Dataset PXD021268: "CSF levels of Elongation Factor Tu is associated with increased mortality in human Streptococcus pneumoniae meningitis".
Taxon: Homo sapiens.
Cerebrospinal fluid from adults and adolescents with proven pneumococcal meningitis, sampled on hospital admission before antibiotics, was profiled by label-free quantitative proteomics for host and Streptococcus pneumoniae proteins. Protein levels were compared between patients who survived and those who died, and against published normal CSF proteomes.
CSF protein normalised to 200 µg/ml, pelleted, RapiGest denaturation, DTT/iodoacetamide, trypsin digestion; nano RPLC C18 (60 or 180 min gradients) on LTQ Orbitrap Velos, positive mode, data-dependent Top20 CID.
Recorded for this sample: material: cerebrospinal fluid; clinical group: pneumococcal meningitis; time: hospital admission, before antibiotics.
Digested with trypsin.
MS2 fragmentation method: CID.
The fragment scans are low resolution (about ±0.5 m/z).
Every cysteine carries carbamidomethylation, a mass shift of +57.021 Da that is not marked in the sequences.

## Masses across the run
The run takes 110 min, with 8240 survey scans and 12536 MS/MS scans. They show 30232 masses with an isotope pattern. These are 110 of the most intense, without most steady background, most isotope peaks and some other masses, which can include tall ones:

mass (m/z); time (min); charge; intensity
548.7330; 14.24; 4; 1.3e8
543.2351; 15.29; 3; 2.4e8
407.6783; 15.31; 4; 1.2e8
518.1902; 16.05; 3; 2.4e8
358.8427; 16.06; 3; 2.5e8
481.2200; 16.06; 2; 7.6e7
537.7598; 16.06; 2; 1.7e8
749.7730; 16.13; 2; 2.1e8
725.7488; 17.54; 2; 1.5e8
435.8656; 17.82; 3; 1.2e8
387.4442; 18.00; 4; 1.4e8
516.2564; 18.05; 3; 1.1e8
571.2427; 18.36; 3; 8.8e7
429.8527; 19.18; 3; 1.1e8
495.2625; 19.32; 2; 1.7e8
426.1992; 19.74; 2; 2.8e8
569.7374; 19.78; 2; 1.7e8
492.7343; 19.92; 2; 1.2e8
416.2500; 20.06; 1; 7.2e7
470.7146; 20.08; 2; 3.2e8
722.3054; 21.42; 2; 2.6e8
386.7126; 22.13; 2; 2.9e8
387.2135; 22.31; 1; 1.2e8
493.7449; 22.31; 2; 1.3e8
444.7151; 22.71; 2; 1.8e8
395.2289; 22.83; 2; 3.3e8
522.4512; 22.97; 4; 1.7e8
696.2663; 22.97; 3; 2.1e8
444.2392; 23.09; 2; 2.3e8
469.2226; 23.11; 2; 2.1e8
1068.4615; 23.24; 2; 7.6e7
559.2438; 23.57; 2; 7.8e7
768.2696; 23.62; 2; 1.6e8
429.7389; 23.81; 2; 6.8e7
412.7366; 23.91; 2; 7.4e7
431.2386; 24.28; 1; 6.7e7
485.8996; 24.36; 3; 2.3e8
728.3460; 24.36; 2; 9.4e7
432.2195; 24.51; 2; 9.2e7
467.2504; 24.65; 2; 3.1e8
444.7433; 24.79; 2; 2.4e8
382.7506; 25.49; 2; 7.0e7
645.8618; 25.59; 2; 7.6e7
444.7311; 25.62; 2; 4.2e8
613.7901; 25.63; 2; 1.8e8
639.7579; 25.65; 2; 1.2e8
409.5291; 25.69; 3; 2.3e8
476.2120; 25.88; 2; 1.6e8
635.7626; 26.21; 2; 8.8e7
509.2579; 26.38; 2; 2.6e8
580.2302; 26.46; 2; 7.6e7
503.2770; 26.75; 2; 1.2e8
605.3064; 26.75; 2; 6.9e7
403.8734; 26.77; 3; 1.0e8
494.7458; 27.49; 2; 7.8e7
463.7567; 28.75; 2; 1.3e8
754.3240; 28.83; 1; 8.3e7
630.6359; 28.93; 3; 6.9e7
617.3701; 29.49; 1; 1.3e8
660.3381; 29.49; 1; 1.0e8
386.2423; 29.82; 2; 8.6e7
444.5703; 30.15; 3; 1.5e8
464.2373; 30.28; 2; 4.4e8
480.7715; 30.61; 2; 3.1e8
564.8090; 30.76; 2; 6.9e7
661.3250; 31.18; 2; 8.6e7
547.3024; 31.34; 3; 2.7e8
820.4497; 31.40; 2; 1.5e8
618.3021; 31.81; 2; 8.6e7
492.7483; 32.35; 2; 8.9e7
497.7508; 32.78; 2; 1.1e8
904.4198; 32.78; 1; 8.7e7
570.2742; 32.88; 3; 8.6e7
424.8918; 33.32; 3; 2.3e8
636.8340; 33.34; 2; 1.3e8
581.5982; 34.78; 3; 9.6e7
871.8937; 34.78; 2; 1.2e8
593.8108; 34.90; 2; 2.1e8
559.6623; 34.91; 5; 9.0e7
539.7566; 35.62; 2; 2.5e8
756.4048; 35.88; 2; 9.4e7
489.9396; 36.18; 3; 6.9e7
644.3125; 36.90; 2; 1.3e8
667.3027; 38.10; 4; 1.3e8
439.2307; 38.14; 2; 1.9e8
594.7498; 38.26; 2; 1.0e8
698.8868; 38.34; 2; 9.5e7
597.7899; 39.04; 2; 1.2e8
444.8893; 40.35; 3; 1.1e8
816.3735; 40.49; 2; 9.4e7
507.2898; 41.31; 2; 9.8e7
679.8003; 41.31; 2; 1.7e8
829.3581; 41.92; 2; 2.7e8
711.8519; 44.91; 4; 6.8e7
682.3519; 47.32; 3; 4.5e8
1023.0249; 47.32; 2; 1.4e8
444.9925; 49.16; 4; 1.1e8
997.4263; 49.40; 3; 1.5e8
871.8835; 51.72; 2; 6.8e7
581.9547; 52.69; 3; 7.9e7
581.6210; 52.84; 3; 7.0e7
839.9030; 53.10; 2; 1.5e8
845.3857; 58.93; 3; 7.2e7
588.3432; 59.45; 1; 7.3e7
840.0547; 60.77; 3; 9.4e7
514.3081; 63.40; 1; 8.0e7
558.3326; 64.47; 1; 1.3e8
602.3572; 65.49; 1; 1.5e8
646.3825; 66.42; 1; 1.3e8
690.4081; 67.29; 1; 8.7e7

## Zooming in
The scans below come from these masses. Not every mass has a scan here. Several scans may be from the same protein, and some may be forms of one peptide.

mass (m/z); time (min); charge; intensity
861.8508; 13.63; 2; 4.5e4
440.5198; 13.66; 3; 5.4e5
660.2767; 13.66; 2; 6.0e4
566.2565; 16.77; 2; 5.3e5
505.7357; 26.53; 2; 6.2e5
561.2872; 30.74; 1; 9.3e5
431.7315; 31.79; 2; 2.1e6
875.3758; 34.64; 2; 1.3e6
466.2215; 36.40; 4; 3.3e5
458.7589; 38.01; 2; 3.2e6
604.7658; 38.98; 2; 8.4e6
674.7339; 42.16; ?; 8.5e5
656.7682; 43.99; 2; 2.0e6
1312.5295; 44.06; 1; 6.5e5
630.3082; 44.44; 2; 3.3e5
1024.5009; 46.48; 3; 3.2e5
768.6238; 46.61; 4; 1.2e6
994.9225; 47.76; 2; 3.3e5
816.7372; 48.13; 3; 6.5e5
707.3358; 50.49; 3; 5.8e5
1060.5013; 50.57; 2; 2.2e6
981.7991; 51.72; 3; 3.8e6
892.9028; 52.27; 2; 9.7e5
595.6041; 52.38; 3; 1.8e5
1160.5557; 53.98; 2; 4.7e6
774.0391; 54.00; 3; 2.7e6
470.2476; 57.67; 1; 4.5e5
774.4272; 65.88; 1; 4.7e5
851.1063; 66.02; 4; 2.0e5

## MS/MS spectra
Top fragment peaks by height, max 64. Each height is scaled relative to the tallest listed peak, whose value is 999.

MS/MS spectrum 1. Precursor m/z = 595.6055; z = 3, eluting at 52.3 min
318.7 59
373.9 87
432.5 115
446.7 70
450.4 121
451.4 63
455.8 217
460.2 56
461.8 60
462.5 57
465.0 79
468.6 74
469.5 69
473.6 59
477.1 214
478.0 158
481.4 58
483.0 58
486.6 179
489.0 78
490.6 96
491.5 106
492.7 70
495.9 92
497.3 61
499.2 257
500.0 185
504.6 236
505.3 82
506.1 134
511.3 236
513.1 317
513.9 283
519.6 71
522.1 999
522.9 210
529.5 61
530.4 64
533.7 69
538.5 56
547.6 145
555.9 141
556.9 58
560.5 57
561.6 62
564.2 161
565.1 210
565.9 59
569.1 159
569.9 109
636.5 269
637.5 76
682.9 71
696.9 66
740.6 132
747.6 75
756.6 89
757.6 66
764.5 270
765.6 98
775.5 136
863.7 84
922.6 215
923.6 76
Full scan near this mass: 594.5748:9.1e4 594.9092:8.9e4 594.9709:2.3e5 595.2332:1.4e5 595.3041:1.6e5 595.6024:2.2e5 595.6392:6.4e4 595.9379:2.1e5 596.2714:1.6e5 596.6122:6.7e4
Interpreted peaks: 450.4: y3, 636.5: y4, 764.5: y5, 863.7: y6, 432.5: y6^2, 506.1: y7^2, 696.9: y11^2, 740.6: y12^2, 775.5: b8, 922.6: b9, 511.3: b10^2, 637.5: y4 iso1, 765.6: y5 iso1, 923.6: b9 iso1
Top hit: TGFSPADVFVQWM(+15.99)QR
Conf.: 0.99
Next best: n/a

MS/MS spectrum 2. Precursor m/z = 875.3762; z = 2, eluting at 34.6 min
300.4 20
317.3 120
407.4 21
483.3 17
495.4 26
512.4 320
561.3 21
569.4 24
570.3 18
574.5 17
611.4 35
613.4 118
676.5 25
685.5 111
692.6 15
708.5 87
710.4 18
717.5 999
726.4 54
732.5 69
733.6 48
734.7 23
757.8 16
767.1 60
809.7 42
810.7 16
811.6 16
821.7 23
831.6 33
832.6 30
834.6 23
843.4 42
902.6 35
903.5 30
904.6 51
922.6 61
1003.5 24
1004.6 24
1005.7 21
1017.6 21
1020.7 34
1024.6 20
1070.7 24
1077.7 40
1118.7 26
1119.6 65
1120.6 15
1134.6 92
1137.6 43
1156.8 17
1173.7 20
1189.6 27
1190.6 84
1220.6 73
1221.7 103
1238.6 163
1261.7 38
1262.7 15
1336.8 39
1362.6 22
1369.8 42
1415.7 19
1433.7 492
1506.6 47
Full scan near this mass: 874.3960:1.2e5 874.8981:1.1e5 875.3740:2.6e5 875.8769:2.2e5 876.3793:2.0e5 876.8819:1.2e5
Interpreted peaks: 512.4: y5, 613.4: y6, 726.4: y7, 1020.7: y9, 1077.7: y10, 1134.6: y11, 1221.7: y12, 611.4: y12^2, 1336.8: y13, 1433.7: y14, 717.5: y14^2, 767.1: y15^2, 317.3: b3, 1137.6: b11, 1238.6: b12, 1506.6: b15, 495.4: y5-NH3, 708.5: y7-H2O, 1003.5: y9-NH3, 1119.6: b11-H2O, 1220.6: b12-H2O, 1120.6: b11-H2O iso1
Top hit: CGVPDSGGFM(+15.99)LTPGNPK
Conf.: 0.99
Next best: n/a

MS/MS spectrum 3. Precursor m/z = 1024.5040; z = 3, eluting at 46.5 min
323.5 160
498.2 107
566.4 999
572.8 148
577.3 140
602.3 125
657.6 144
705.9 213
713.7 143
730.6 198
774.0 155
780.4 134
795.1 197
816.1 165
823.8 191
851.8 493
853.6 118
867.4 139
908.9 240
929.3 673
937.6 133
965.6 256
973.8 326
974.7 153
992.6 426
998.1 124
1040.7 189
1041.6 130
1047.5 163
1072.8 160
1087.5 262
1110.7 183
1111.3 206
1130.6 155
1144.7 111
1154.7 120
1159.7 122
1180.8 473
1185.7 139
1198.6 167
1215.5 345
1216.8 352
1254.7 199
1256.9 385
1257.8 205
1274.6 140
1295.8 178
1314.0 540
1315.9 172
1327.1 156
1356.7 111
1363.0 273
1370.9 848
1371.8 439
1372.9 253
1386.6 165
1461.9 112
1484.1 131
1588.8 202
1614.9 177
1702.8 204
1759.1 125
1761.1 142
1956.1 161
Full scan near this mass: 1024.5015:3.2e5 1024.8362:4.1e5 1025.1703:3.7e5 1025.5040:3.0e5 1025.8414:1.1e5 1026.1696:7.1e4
Interpreted peaks: 566.4: y5, 973.8: y8, 1072.8: y9, 1159.7: y10, 1256.9: y11, 1370.9: y13, 1484.1: y14, 816.1: y15^2, 929.3: y17^2, 1047.5: b9, 1144.7: b10, 572.8: b10^2, 1215.5: b11, 1588.8: b14, 795.1: b14^2, 851.8: b15^2, 1295.8: y12-H2O, 1198.6: b11-NH3, 908.9: y25^3 or b17^2, 1314.0: y24^2 or y12, 974.7: y8 iso1, 1257.8: y11 iso1, 1371.8: y13 iso1
Top hit: KYGPPCPSCPAPEFLGGPSVFLFPPKPK
Conf.: 0.90
Next best: n/a

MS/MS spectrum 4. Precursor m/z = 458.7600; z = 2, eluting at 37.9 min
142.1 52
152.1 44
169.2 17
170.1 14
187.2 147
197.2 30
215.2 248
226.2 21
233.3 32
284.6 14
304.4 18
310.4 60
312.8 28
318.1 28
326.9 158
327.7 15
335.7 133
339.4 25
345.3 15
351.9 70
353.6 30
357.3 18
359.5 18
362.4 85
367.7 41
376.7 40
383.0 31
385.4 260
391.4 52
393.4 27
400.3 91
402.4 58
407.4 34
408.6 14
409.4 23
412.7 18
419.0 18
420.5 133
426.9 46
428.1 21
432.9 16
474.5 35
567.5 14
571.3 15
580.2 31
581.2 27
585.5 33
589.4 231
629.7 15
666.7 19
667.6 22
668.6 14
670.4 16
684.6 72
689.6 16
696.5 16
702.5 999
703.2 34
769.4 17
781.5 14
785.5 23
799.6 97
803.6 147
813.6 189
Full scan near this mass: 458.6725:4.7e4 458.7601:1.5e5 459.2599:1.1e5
Interpreted peaks: 233.3: y2, 474.5: y4, 589.4: y5, 702.5: y6, 351.9: y6^2, 803.6: y7, 402.4: y7^2, 215.2: b2, 799.6: b7, 400.3: b7^2, 785.5: y7-H2O, 197.2: b2-H2O, 310.4: b3-H2O, 187.2: a2
Top hit: LTLDKLDV
Conf.: 0.99
Next best: n/a

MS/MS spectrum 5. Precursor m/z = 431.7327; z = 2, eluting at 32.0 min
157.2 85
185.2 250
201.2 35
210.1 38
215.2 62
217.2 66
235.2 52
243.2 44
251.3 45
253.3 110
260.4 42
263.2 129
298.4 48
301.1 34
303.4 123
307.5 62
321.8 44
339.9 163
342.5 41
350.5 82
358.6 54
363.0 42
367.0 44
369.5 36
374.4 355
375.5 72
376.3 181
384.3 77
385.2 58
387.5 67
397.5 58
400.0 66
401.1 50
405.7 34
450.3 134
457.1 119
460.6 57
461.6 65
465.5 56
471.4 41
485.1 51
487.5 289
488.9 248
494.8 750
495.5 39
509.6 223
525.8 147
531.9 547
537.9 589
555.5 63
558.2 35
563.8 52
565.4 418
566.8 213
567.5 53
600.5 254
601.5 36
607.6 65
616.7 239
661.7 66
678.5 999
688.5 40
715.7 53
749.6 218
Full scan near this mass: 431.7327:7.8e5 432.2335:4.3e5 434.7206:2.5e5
Interpreted peaks: 303.4: y2, 374.4: y3, 487.5: y4, 600.5: y5, 715.7: y6, 263.2: b2, 376.3: b3, 688.5: b6, 157.2: y1-H2O, 471.4: b4-H2O, 235.2: a2, 375.5: y3 iso1, 601.5: y5 iso1
Top hit: FDLIAQR
Conf.: 0.99
Next best: n/a

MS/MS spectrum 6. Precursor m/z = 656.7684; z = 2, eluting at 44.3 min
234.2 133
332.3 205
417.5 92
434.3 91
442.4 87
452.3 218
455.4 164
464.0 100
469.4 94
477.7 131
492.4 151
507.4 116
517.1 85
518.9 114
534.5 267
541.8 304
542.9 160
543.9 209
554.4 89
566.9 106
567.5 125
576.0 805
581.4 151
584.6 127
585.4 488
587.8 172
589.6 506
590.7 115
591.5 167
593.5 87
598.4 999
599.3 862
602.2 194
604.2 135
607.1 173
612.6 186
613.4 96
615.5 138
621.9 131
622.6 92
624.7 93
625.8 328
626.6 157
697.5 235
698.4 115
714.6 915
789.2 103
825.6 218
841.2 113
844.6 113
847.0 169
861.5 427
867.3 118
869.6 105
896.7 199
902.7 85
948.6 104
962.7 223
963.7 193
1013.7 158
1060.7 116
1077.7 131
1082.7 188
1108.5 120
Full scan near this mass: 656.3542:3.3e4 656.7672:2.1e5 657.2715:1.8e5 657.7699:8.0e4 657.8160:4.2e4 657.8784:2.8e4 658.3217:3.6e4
Interpreted peaks: 452.3: y4, 599.3: y5, 869.6: y8, 615.5: b5, 714.6: b6, 861.5: b7, 948.6: b8, 1108.5: b9, 434.3: y4-H2O, 598.4: b5-NH3
Top hit: WQEGNVFSCSV
Conf.: 0.99
Next best: n/a

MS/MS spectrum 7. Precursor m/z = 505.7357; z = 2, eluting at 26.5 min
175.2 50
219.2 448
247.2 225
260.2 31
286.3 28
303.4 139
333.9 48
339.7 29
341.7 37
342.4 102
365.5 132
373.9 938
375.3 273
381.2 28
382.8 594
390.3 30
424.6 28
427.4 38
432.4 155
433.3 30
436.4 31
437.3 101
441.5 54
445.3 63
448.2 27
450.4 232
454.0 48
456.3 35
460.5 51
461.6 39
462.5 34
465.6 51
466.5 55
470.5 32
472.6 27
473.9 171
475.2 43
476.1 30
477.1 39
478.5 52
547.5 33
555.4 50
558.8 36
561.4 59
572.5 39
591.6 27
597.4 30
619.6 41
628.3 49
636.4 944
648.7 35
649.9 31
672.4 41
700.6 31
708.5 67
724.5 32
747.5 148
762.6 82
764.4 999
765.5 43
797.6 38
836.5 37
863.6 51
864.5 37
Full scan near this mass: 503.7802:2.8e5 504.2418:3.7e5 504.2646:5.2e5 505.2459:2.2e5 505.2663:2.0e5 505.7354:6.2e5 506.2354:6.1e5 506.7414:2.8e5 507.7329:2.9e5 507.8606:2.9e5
Relative to scan 1, this peptide measures about 774.34 Da lighter. Shared peaks include that scan's y3, y4, y5 and y6.
Interpreted peaks: 175.2: y1, 303.4: y2, 450.4: y3, 636.4: y4, 764.4: y5, 382.8: y5^2, 863.6: y6, 247.2: b2, 375.3: b3, 561.4: b4, 708.5: b5, 836.5: b6, 286.3: y2-NH3, 747.5: y5-NH3, 219.2: a2, 432.4: y3-H2O or y6^2, 765.5: y5 iso1
Top hit: FVQWM(+15.99)QR
Conf.: 0.99
Next best: n/a

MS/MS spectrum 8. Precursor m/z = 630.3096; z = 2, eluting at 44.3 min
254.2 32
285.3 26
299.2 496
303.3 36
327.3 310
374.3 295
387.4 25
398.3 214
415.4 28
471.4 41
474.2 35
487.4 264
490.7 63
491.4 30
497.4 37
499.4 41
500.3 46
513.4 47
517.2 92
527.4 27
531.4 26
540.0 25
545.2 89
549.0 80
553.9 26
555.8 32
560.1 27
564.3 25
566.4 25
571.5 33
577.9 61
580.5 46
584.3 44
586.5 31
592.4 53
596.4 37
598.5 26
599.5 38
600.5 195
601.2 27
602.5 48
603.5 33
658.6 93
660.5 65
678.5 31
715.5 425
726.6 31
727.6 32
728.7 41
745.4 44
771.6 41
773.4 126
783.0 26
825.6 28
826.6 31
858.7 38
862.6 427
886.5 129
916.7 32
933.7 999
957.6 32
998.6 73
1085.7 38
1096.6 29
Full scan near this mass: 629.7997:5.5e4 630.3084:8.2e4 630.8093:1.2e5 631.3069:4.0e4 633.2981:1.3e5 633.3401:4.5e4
Compared with scan 5, the neutral mass is about 397.15 Da heavier. Shared peaks include scan 5's y2, y3, y4, y5 and y6. Moved by the same mass: that scan's b2 to 660.5 (b5 here), b3 to 773.4 (b6 here), b6 to 1085.7 (b9 here).
Interpreted peaks: 303.3: y2, 374.3: y3, 487.4: y4, 600.5: y5, 715.5: y6, 862.6: y7, 933.7: y8, 1096.6: y9, 549.0: y9^2, 327.3: b2, 398.3: b3, 545.2: b4, 660.5: b5, 773.4: b6, 886.5: b7, 957.6: b8, 1085.7: b9, 285.3: y2-H2O, 916.7: y8-NH3, 527.4: b4-H2O, 299.2: a2, 517.2: a4, 745.4: a6
Top hit: YYAFDLIAQR
Conf.: 0.99
Next best: n/a

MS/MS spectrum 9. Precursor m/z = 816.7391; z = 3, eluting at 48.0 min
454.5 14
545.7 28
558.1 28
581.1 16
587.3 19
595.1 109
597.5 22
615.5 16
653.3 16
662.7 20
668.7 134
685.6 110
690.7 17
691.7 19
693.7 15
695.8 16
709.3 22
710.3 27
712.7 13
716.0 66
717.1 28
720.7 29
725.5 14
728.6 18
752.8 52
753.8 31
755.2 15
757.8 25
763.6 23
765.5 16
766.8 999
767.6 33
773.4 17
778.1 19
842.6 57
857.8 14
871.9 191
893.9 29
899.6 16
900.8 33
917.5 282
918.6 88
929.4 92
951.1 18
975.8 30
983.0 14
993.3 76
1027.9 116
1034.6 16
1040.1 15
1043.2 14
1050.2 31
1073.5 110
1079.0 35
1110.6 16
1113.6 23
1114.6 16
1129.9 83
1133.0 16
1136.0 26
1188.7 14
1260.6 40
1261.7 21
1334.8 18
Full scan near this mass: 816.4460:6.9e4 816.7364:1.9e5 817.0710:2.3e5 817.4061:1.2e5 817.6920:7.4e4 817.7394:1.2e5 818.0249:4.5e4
Interpreted peaks: 917.5: y8, 1113.6: y10, 1260.6: y11, 595.1: b11^2, 668.7: b12^2, 766.8: b14^2, 871.9: b16^2, 929.4: b17^2, 993.3: b18^2, 1073.5: b19^2, 1129.9: b20^2, 918.6: y8 iso1, 1114.6: y10 iso1, 1261.7: y11 iso1
Top hit: KSLGLPENHIVFPVPIDQCIDG
Conf.: 0.99
Next best: n/a

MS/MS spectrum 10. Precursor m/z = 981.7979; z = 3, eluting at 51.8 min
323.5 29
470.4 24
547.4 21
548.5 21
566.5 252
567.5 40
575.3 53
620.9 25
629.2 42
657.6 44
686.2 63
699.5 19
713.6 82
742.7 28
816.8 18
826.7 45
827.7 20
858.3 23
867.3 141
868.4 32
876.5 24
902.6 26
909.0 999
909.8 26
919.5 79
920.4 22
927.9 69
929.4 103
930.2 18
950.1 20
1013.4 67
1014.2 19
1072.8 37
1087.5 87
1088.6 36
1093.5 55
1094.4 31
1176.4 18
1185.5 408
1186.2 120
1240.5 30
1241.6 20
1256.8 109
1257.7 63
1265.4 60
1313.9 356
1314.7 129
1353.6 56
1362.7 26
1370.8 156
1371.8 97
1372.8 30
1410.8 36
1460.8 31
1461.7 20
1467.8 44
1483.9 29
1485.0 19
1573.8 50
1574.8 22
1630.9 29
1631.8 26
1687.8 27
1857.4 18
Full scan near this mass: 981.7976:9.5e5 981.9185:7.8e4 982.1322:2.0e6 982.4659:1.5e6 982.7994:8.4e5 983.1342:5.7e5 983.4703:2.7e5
Relative to scan 3, the neutral mass is about 128.12 Da lighter. Shared peaks include scan 3's y5, y9, y11, y13, y14 and y17^2. Shifted by that mass: scan 3's b9 to 919.5 (b8 here), b11 to 1087.5 (b10 here), b14 to 1460.8 (b13 here).
Interpreted peaks: 566.5: y5, 713.6: y6, 826.7: y7, 1072.8: y9, 1256.8: y11, 629.2: y11^2, 1370.8: y13, 686.2: y13^2, 1483.9: y14, 742.7: y14^2, 929.4: y17^2, 1013.4: y19^2, 1185.5: y22^2, 1265.4: y23^2, 909.0: y25^3, 575.3: b5, 919.5: b8, 1087.5: b10, 1460.8: b13, 1573.8: b14, 1687.8: b16, 548.5: y5-H2O, 547.4: a5, 1313.9: y12 or y24^2, 567.5: y5 iso1, 827.7: y7 iso1, 920.4: b8 iso1, 1088.6: b10 iso1, 1257.7: y11 iso1, 1371.8: y13 iso1, 1461.7: b13 iso1, 1485.0: y14 iso1, 1574.8: b14 iso1
Top hit: YGPPCPSCPAPEFLGGPSVFLFPPKPK
Conf.: 0.99
Next best: n/a

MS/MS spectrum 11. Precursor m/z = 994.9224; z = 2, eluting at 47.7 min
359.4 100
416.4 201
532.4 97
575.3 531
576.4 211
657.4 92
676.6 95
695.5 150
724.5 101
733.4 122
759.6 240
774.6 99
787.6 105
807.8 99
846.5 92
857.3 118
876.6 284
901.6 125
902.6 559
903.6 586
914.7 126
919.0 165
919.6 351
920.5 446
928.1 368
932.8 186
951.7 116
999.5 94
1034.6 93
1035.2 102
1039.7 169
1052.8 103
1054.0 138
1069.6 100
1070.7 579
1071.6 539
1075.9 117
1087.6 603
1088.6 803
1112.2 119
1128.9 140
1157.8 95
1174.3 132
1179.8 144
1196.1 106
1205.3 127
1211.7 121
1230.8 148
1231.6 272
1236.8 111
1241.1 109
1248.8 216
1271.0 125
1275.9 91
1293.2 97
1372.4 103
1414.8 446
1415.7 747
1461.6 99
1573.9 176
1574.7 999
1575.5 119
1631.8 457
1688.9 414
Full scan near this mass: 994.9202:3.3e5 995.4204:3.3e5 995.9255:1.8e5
Against scan 10, this peptide measures about 954.54 Da lighter. The peaks in common include scan 10's b5, b8, b10 and b14. Moved by the same mass: that scan's y13 to 416.4 (y5 here).
Interpreted peaks: 359.4: y4, 416.4: y5, 676.6: y7, 902.6: y9, 1070.7: y11, 1230.8: y12, 1414.8: y14, 1574.7: y15, 575.3: b5, 759.6: b7, 919.6: b8, 1087.6: b10, 1573.9: b14, 787.6: y8-H2O, 901.6: b8-H2O, 1069.6: b10-H2O, 576.4: b5 iso1
Top hit: YGPPCPSCPAPEFLGGPSV
Conf.: 0.85
Next best: n/a

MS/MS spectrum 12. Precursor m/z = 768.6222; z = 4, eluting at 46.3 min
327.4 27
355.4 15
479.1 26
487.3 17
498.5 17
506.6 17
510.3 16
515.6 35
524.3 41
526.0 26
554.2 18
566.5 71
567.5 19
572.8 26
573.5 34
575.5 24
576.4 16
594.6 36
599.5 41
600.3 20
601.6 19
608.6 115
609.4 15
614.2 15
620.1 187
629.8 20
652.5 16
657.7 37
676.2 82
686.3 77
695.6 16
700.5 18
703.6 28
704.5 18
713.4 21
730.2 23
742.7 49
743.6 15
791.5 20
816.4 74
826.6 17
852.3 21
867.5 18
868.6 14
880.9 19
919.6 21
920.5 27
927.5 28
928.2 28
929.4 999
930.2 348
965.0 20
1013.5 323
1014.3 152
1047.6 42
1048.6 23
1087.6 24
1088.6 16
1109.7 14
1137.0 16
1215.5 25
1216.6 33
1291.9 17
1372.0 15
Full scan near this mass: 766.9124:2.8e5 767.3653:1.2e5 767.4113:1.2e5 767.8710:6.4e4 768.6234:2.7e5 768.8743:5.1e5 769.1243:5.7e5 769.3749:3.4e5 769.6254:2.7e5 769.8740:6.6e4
The same neutral mass as scan 3, in a different charge state and at about the same time. The peaks in common include scan 3's b9, b10^2, b11, y5 and y17^2.
Interpreted peaks: 566.5: y5, 713.4: y6, 657.7: y12^2, 742.7: y14^2, 929.4: y17^2, 620.1: y17^3, 1013.5: y19^2, 676.2: y19^3, 703.6: b6, 1047.6: b9, 524.3: b9^2, 572.8: b10^2, 1215.5: b11, 608.6: b11^2, 567.5: y5 iso1, 1048.6: b9 iso1
Top hit: KYGPPCPSCPAPEFLGGPSVFLFPPKPK
Conf.: 0.99
Next best: n/a

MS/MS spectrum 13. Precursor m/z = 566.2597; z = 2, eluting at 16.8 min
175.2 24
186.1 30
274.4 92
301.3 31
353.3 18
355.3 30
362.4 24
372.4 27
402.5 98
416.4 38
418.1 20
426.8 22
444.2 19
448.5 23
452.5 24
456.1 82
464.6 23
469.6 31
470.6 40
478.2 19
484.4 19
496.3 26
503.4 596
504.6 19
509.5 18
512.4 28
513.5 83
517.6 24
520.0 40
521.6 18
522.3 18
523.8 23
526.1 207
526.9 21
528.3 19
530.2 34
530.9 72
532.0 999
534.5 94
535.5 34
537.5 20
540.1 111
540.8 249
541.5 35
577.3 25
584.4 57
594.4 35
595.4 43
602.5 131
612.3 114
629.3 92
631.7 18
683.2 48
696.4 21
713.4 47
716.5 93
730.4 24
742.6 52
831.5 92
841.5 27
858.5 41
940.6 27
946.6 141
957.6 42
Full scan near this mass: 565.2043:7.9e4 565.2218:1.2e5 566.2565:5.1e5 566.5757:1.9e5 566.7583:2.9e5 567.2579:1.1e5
Interpreted peaks: 175.2: y1, 274.4: y2, 402.5: y3, 503.4: y4, 602.5: y5, 716.5: y6, 831.5: y7, 946.6: y8, 530.9: y9^2, 186.1: b2, 301.3: b3, 530.2: b5, 629.3: b6, 730.4: b7, 858.5: b8, 957.6: b9, 584.4: y5-H2O, 512.4: b5-H2O, 612.3: b6-NH3, 713.4: b7-NH3
Top hit: ANDDNVTQVR
Conf.: 0.99
Next best: n/a

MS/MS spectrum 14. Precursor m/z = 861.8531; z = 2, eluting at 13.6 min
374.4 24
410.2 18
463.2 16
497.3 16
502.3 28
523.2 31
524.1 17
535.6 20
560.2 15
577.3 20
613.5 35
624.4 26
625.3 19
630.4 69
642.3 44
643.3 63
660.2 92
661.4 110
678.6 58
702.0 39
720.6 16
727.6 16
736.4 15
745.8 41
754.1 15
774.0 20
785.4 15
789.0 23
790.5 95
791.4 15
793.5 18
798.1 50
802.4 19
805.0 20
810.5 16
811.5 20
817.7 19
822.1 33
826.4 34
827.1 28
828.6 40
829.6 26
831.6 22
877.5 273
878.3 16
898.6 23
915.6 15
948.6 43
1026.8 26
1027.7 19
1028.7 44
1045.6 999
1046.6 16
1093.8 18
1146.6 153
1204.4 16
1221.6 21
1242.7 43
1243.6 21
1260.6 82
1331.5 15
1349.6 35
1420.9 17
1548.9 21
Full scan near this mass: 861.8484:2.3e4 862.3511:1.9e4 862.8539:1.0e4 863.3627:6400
Interpreted peaks: 374.4: y3, 502.3: y4, 630.4: y5, 790.5: y6, 877.5: y7, 948.6: y8, 1045.6: y9, 1146.6: y10, 1260.6: y11, 798.1: y14^2, 826.4: y15^2, 577.3: b6, 1221.6: b12, 1349.6: b13, 1548.9: b15, 613.5: y5-NH3, 1242.7: y11-H2O, 702.0: y12-H2O^2, 789.0: y14-H2O^2, 660.2: b7-H2O, 661.4: b7-NH3, 828.6: b9-H2O, 791.4: y6 iso1, 829.6: b9-H2O iso1, 878.3: y7 iso1, 1046.6: y9 iso1
Top hit: AGSSCNTPASCQQQAR
Conf.: 0.90
Next best: n/a

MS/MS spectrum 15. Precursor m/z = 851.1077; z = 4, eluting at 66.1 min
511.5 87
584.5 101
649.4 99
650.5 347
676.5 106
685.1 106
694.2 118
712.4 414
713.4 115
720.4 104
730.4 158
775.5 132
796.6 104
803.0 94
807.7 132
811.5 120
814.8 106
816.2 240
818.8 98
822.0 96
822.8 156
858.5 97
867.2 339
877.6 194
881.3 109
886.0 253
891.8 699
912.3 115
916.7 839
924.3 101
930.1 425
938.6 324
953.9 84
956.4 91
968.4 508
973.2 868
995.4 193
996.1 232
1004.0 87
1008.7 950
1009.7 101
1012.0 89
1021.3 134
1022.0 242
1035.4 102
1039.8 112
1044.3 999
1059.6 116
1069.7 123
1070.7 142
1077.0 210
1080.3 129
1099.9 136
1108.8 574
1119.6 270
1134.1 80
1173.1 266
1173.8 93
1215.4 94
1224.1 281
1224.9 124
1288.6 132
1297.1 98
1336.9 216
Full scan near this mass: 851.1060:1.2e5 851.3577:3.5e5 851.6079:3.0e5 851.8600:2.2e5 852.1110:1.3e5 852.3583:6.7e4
Interpreted peaks: 650.5: y5, 877.6: y7, 1119.6: y9, 867.2: y14^2, 916.7: y15^2, 973.2: y16^2, 1008.7: y17^2, 1044.3: y18^2, 1108.8: y19^2, 1173.1: y20^2, 1288.6: y22^2, 1336.9: y23^2, 730.4: b6, 956.4: b8, 1004.0: b18^2, 712.4: b6-H2O, 713.4: b6-H2O iso1
Top hit: QPNCDDPETEEAALVAIDYINQNLPWGYK with a calcium ion in place of two protons (+37.947 Da) (unlocalised)
Conf.: 0.40
Next best: n/a

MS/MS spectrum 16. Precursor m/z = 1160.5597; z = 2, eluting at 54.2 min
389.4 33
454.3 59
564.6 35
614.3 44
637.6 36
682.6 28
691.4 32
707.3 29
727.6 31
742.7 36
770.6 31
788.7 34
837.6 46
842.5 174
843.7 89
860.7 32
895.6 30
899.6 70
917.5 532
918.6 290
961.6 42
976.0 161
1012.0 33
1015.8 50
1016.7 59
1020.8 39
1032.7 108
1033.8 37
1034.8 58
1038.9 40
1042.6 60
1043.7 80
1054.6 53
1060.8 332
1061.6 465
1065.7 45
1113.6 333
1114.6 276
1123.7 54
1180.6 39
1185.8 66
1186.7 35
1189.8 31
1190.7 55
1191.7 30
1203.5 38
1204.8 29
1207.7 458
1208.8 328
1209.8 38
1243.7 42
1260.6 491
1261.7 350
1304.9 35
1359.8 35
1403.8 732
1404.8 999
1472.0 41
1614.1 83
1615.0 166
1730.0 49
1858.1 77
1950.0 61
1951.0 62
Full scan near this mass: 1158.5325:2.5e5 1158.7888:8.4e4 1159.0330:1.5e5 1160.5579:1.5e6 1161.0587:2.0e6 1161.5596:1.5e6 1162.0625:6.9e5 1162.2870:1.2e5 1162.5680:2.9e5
Relative to scan 9, the neutral mass is about 128.09 Da lighter. Recurring here: that scan's y8, y10 and y11.
Interpreted peaks: 707.3: y6, 917.5: y8, 1016.7: y9, 1113.6: y10, 1260.6: y11, 1359.8: y12, 1950.0: y17, 961.6: b9, 1207.7: b11, 1304.9: b12, 1403.8: b13, 1614.1: b15, 899.6: y8-H2O, 1243.7: y11-NH3, 1042.6: b10-H2O, 1043.7: b10-NH3, 1189.8: b11-H2O, 1190.7: b11-NH3, 1060.8: y19^2 or b10, 918.6: y8 iso1, 1114.6: y10 iso1, 1191.7: b11-NH3 iso1, 1208.8: b11 iso1, 1261.7: y11 iso1, 1951.0: y17 iso1
Top hit: SLGLPENHIVFPVPIDQCIDG
Conf.: 0.90
Next best: n/a

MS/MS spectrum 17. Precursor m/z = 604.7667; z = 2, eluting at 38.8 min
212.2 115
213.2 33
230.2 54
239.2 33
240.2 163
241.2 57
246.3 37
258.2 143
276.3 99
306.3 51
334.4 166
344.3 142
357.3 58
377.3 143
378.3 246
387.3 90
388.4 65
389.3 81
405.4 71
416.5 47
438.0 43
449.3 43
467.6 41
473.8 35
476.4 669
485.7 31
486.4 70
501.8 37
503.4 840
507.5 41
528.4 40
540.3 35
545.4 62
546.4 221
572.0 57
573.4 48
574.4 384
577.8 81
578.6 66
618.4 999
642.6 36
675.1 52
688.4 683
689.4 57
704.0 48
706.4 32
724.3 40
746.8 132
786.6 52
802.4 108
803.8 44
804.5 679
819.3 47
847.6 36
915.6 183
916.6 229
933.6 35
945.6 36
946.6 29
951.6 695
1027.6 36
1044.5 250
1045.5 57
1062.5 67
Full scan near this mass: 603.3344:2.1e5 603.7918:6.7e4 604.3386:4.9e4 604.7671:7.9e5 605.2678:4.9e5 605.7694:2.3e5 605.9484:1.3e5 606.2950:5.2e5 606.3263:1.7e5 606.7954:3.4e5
Interpreted peaks: 276.3: y2, 389.3: y3, 503.4: y4, 618.4: y5, 804.5: y6, 951.6: y7, 476.4: y7^2, 258.2: b2, 405.4: b3, 706.4: b5, 486.4: y4-NH3, 240.2: b2-H2O, 387.3: b3-H2O, 573.4: b4-H2O, 574.4: b4-NH3, 688.4: b5-H2O, 802.4: b6-H2O, 915.6: b7-H2O, 1044.5: b8-H2O, 230.2: a2, 377.3: a3
Top hit: QEFWDNLEK
Conf.: 0.99
Next best: n/a

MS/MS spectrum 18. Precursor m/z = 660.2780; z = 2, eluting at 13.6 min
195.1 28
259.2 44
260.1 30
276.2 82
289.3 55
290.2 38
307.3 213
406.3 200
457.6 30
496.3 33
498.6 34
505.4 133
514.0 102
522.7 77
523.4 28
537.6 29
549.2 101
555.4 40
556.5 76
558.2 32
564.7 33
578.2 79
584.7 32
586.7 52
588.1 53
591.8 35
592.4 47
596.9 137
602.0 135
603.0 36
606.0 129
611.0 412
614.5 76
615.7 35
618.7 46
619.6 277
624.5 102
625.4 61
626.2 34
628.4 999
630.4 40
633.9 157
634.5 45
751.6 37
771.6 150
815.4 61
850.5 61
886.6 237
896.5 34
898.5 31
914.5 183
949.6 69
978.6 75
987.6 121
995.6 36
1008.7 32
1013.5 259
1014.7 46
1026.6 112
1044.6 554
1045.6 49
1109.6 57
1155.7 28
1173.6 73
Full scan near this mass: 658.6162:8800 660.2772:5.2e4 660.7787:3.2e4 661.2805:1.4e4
Interpreted peaks: 307.3: y2, 406.3: y3, 505.4: y4, 771.6: y6, 886.6: y7, 987.6: y8, 1044.6: y9, 276.2: b2, 549.2: b5, 815.4: b7, 914.5: b8, 1013.5: b9, 1173.6: b10, 289.3: y2-H2O, 1026.6: y9-H2O, 514.0: y9-H2O^2, 259.2: b2-NH3, 896.5: b8-H2O, 995.6: b9-H2O, 1045.6: y9 iso1
Top hit: M(+15.99)QGTDEHVVCK
Conf.: 0.90
Next best: n/a

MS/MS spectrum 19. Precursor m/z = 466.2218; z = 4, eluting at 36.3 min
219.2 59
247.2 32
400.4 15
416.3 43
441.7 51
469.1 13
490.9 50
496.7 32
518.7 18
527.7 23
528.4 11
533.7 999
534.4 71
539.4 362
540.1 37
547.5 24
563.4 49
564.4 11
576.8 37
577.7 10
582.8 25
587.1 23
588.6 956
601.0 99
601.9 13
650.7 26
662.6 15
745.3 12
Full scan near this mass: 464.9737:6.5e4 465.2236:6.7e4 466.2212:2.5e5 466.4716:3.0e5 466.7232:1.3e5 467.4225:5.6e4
Interpreted peaks: 416.3: y4, 563.4: y5, 547.5: y9^2, 539.4: y13^3, 588.6: y14^3, 247.2: b2, 601.0: b9^2, 650.7: b10^2, 219.2: a2, 564.4: y5 iso1
Top hit: VFQQEHFFHVFSGPR
Conf.: 0.99
Next best: n/a

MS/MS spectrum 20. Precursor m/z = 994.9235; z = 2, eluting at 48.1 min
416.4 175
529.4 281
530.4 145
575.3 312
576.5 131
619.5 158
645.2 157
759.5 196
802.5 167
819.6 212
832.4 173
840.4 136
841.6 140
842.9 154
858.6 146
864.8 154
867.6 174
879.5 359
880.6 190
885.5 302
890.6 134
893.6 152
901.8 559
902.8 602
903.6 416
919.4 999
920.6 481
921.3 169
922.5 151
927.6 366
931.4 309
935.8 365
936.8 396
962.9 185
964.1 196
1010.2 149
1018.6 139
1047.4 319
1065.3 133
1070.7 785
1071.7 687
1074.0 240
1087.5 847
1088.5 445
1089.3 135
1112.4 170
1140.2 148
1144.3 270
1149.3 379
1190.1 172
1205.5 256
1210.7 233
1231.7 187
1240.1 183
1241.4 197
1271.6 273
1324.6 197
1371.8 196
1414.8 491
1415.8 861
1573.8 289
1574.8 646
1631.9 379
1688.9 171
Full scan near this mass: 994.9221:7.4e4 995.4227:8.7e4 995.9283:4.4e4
The same precursor as scan 11 and at about the same time. Recurring here: that scan's b7, b8, b10, b14, y5, y11, y14 and y15.
Interpreted peaks: 416.4: y5, 529.4: y6, 1070.7: y11, 1414.8: y14, 1574.8: y15, 575.3: b5, 759.5: b7, 919.4: b8, 1087.5: b10, 1573.8: b14, 576.5: b5 iso1, 920.6: b8 iso1, 1088.5: b10 iso1
Top hit: YGPPCPSCPAPEFLGGPSV
Conf.: 0.70
Next best: n/a

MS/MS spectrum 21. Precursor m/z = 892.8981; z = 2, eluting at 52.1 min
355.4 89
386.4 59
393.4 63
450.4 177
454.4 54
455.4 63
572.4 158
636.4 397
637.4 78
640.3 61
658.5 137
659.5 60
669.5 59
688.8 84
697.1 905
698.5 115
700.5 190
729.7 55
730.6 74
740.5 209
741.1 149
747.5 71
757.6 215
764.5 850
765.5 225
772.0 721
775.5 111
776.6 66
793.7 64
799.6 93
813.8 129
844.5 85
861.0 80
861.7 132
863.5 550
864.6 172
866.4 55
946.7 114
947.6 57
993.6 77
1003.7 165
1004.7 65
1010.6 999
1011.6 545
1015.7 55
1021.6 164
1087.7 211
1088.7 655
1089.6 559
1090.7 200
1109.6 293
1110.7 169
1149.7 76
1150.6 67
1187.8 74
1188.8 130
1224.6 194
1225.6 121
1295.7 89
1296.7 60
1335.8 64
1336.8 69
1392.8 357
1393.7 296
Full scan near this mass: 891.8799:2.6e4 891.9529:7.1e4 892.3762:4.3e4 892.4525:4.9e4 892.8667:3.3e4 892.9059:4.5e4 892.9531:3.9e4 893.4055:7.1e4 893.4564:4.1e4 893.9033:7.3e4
Same neutral mass as scan 1, at another charge and at about the same time. Recurring here: scan 1's b8, y3, y4, y5, y6, y11^2 and y12^2.
Interpreted peaks: 450.4: y3, 636.4: y4, 764.5: y5, 863.5: y6, 1010.6: y7, 1109.6: y8, 1224.6: y9, 1295.7: y10, 1392.8: y11, 697.1: y11^2, 740.5: y12^2, 393.4: b4, 775.5: b8, 1021.6: b10, 1149.7: b11, 1335.8: b12, 658.5: b7-H2O, 1003.7: b10-H2O, 637.4: y4 iso1, 659.5: b7-H2O iso1, 765.5: y5 iso1, 776.6: b8 iso1, 864.6: y6 iso1, 1004.7: b10-H2O iso1, 1011.6: y7 iso1, 1110.7: y8 iso1, 1150.6: b11 iso1, 1225.6: y9 iso1, 1296.7: y10 iso1, 1393.7: y11 iso1
Top hit: TGFSPADVFVQWM(+15.99)QR
Conf.: 0.99
Next best: n/a

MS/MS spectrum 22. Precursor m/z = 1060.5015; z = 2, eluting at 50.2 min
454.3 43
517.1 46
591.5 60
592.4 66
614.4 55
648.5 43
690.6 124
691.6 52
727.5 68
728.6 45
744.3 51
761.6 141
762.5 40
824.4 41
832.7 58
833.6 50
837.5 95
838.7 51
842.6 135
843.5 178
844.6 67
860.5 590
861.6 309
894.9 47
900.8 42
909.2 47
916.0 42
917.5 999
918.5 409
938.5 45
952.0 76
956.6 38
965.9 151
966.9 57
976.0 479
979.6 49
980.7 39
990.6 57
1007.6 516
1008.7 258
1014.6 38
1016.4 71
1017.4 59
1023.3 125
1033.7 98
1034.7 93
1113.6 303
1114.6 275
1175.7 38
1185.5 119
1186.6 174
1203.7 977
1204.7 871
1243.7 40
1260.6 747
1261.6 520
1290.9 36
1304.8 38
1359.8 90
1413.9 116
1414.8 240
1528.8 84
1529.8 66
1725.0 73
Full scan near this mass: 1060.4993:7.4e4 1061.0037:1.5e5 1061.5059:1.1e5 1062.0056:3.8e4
Compared with scan 16, the neutral mass is about 200.12 Da lighter. Shared peaks include scan 16's y8, y10, y11 and y12. Moved by the same mass: that scan's b9 to 761.6 (b7 here), b11 to 1007.6 (b9 here), b13 to 1203.7 (b11 here), b15 to 1413.9 (b13 here).
Interpreted peaks: 592.4: y5, 917.5: y8, 1113.6: y10, 1260.6: y11, 1359.8: y12, 976.0: y17^2, 648.5: b6, 761.6: b7, 860.5: b8, 1007.6: b9, 1203.7: b11, 1413.9: b13, 1528.8: b14, 1243.7: y11-NH3, 744.3: b7-NH3, 842.6: b8-H2O, 843.5: b8-NH3, 990.6: b9-NH3, 1186.6: b11-NH3, 832.7: a8, 979.6: a9, 1175.7: a11, 1023.3: b18^2 or y18-H2O^2, 762.5: b7 iso1, 844.6: b8-NH3 iso1, 861.6: b8 iso1, 918.5: y8 iso1, 1008.7: b9 iso1, 1204.7: b11 iso1, 1261.6: y11 iso1, 1529.8: b14 iso1
Top hit: GLPENHIVFPVPIDQCIDG
Conf.: 0.99
Next best: n/a

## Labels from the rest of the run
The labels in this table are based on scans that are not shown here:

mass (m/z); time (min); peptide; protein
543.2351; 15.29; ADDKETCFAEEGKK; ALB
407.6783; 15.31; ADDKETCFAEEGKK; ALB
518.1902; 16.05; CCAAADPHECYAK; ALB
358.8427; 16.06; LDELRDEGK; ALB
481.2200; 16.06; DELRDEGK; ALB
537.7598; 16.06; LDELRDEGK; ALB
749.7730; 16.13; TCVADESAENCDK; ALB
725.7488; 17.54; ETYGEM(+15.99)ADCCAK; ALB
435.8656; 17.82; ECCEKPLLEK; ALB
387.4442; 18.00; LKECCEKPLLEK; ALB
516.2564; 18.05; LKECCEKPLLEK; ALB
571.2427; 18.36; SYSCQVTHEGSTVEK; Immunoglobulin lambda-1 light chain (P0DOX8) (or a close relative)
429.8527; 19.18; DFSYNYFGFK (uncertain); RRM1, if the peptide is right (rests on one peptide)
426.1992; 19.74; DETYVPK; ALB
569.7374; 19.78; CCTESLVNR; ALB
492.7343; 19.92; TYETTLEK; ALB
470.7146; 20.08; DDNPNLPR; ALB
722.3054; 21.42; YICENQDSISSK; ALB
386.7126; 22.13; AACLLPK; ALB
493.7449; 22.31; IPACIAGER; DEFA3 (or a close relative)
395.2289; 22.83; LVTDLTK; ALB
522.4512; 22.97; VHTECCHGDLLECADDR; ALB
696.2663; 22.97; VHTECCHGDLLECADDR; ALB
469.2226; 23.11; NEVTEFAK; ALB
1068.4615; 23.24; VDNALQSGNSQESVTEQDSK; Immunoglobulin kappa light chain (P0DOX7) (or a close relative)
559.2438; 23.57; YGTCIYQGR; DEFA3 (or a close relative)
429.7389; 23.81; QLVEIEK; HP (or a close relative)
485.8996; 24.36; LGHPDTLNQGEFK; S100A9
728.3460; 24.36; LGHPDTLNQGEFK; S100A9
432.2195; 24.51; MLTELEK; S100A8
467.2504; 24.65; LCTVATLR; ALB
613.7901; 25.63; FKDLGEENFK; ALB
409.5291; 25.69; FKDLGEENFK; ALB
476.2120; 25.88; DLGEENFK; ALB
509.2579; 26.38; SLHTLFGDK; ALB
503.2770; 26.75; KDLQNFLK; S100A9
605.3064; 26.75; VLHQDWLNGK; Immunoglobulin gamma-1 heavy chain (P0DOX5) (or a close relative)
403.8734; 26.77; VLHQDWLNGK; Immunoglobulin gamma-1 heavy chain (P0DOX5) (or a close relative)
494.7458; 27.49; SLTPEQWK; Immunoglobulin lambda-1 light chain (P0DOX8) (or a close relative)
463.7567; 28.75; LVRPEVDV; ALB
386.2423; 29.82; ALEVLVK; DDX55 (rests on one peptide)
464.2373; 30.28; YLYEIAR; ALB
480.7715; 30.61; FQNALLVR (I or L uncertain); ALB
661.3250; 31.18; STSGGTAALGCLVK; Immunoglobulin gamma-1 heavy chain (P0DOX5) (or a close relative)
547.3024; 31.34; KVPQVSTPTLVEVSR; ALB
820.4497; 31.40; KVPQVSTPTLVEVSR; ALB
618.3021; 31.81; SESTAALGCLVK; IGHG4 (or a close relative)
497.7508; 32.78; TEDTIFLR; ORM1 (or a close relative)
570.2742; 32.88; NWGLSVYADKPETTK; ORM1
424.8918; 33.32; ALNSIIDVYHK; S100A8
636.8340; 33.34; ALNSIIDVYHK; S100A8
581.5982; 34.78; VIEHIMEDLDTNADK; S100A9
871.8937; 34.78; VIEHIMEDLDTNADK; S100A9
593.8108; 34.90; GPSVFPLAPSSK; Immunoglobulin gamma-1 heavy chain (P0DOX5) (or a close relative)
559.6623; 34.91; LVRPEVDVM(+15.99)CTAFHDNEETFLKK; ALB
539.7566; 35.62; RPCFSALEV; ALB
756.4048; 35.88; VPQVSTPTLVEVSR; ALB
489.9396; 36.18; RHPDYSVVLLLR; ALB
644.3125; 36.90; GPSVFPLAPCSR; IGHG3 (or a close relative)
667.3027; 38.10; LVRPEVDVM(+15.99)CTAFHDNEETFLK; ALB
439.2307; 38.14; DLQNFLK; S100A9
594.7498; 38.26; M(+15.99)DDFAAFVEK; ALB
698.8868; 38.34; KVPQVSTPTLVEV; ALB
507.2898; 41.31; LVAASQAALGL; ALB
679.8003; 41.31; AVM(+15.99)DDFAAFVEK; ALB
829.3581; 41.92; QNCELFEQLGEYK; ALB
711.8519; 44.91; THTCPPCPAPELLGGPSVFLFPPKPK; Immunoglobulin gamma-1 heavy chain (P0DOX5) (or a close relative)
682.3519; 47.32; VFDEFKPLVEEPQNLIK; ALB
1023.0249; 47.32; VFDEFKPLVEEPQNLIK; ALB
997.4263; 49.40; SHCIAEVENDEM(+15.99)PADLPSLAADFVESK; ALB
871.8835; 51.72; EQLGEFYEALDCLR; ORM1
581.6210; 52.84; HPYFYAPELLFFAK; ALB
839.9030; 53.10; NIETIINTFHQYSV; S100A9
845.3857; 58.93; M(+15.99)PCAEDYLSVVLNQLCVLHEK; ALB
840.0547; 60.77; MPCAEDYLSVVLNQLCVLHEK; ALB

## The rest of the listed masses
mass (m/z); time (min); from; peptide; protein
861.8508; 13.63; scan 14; AGSSCNTPASCQQQAR; PGLYRP1
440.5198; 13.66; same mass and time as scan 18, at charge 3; M(+15.99)QGTDEHVVCK; IGHM
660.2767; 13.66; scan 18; M(+15.99)QGTDEHVVCK; IGHM
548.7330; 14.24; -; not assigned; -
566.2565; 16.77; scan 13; ANDDNVTQVR; CAT
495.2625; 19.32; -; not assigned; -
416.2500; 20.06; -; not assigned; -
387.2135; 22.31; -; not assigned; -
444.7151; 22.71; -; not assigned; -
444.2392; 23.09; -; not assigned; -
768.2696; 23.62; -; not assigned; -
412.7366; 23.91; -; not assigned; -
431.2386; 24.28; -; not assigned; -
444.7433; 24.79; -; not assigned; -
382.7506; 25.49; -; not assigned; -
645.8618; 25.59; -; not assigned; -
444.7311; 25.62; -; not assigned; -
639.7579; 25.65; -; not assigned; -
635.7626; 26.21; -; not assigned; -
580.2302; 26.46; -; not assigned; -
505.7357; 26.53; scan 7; FVQWM(+15.99)QR; IGHM (or a close relative)
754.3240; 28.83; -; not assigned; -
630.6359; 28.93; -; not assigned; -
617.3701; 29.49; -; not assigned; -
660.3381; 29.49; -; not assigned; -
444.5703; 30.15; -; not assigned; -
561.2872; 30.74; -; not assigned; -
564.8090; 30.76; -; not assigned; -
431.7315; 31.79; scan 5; FDLIAQR; MMP8
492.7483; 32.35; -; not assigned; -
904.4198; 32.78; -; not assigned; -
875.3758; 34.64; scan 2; CGVPDSGGFM(+15.99)LTPGNPK; MMP8
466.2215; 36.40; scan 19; VFQQEHFFHVFSGPR; MMP8
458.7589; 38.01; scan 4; LTLDKLDV; PGK1 (or a close relative)
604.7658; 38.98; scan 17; QEFWDNLEK; APOA1
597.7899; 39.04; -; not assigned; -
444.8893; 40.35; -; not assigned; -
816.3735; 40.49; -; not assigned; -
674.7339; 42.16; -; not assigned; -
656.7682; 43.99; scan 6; WQEGNVFSCSV; IGHG4
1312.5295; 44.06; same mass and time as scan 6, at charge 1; WQEGNVFSCSV; IGHG4
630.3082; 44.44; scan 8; YYAFDLIAQR; MMP8
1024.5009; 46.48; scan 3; KYGPPCPSCPAPEFLGGPSVFLFPPKPK; IGHG4
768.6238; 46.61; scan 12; KYGPPCPSCPAPEFLGGPSVFLFPPKPK; IGHG4
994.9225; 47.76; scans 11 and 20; YGPPCPSCPAPEFLGGPSV; IGHG4
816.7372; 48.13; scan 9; KSLGLPENHIVFPVPIDQCIDG; LCN2
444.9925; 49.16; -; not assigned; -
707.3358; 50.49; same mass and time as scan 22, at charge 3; GLPENHIVFPVPIDQCIDG; LCN2
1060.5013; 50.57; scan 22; GLPENHIVFPVPIDQCIDG; LCN2
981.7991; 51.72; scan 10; YGPPCPSCPAPEFLGGPSVFLFPPKPK; IGHG4
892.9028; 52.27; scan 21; TGFSPADVFVQWM(+15.99)QR; IGHM (or a close relative)
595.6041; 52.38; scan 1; TGFSPADVFVQWM(+15.99)QR; IGHM (or a close relative)
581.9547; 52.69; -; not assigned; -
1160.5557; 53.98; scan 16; SLGLPENHIVFPVPIDQCIDG; LCN2
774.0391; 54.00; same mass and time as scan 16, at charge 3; SLGLPENHIVFPVPIDQCIDG; LCN2
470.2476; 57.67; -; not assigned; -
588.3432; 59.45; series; likely an ethoxylated polymer, one of a series with steps of C2H4O; -
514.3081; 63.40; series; likely an ethoxylated polymer, one of a series with steps of C2H4O; -
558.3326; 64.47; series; likely an ethoxylated polymer, one of a series with steps of C2H4O; -
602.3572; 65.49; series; likely an ethoxylated polymer, one of a series with steps of C2H4O; -
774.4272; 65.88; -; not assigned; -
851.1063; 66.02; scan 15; QPNCDDPETEEAALVAIDYINQNLPWGYK, carrying a calcium ion in place of two protons (+37.947 Da) at an undetermined site (only a guess); AHSG, if the peptide is right
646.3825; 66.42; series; likely an ethoxylated polymer, one of a series with steps of C2H4O; -
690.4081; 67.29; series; likely an ethoxylated polymer, one of a series with steps of C2H4O; -

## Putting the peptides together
- Scans 1, 7, 18 and 21: 3 peptides of Immunoglobulin heavy constant mu (IGHM, P01871). These scans cover residues 79-89 and 354-368 of its 474 residues. 2 of the peptides could also come from a close relative.
- Scans 2, 5, 8 and 19: 4 peptides of Neutrophil collagenase (MMP8, P22894). These scans cover residues 91-107 and 427-451 of its 467 residues.
- Scans 3, 6, 10, 11 and 12: 4 peptides of Immunoglobulin heavy constant gamma 4 (IGHG4, P01861). These scans cover residues 101-128 and 297-307 of its 396 residues. Scan 20 may belong here too.
- Scans 9, 16 and 22: 3 peptides of Neutrophil gelatinase-associated lipocalin (LCN2, P80188). These scans cover residues 177-198 of its 198 residues.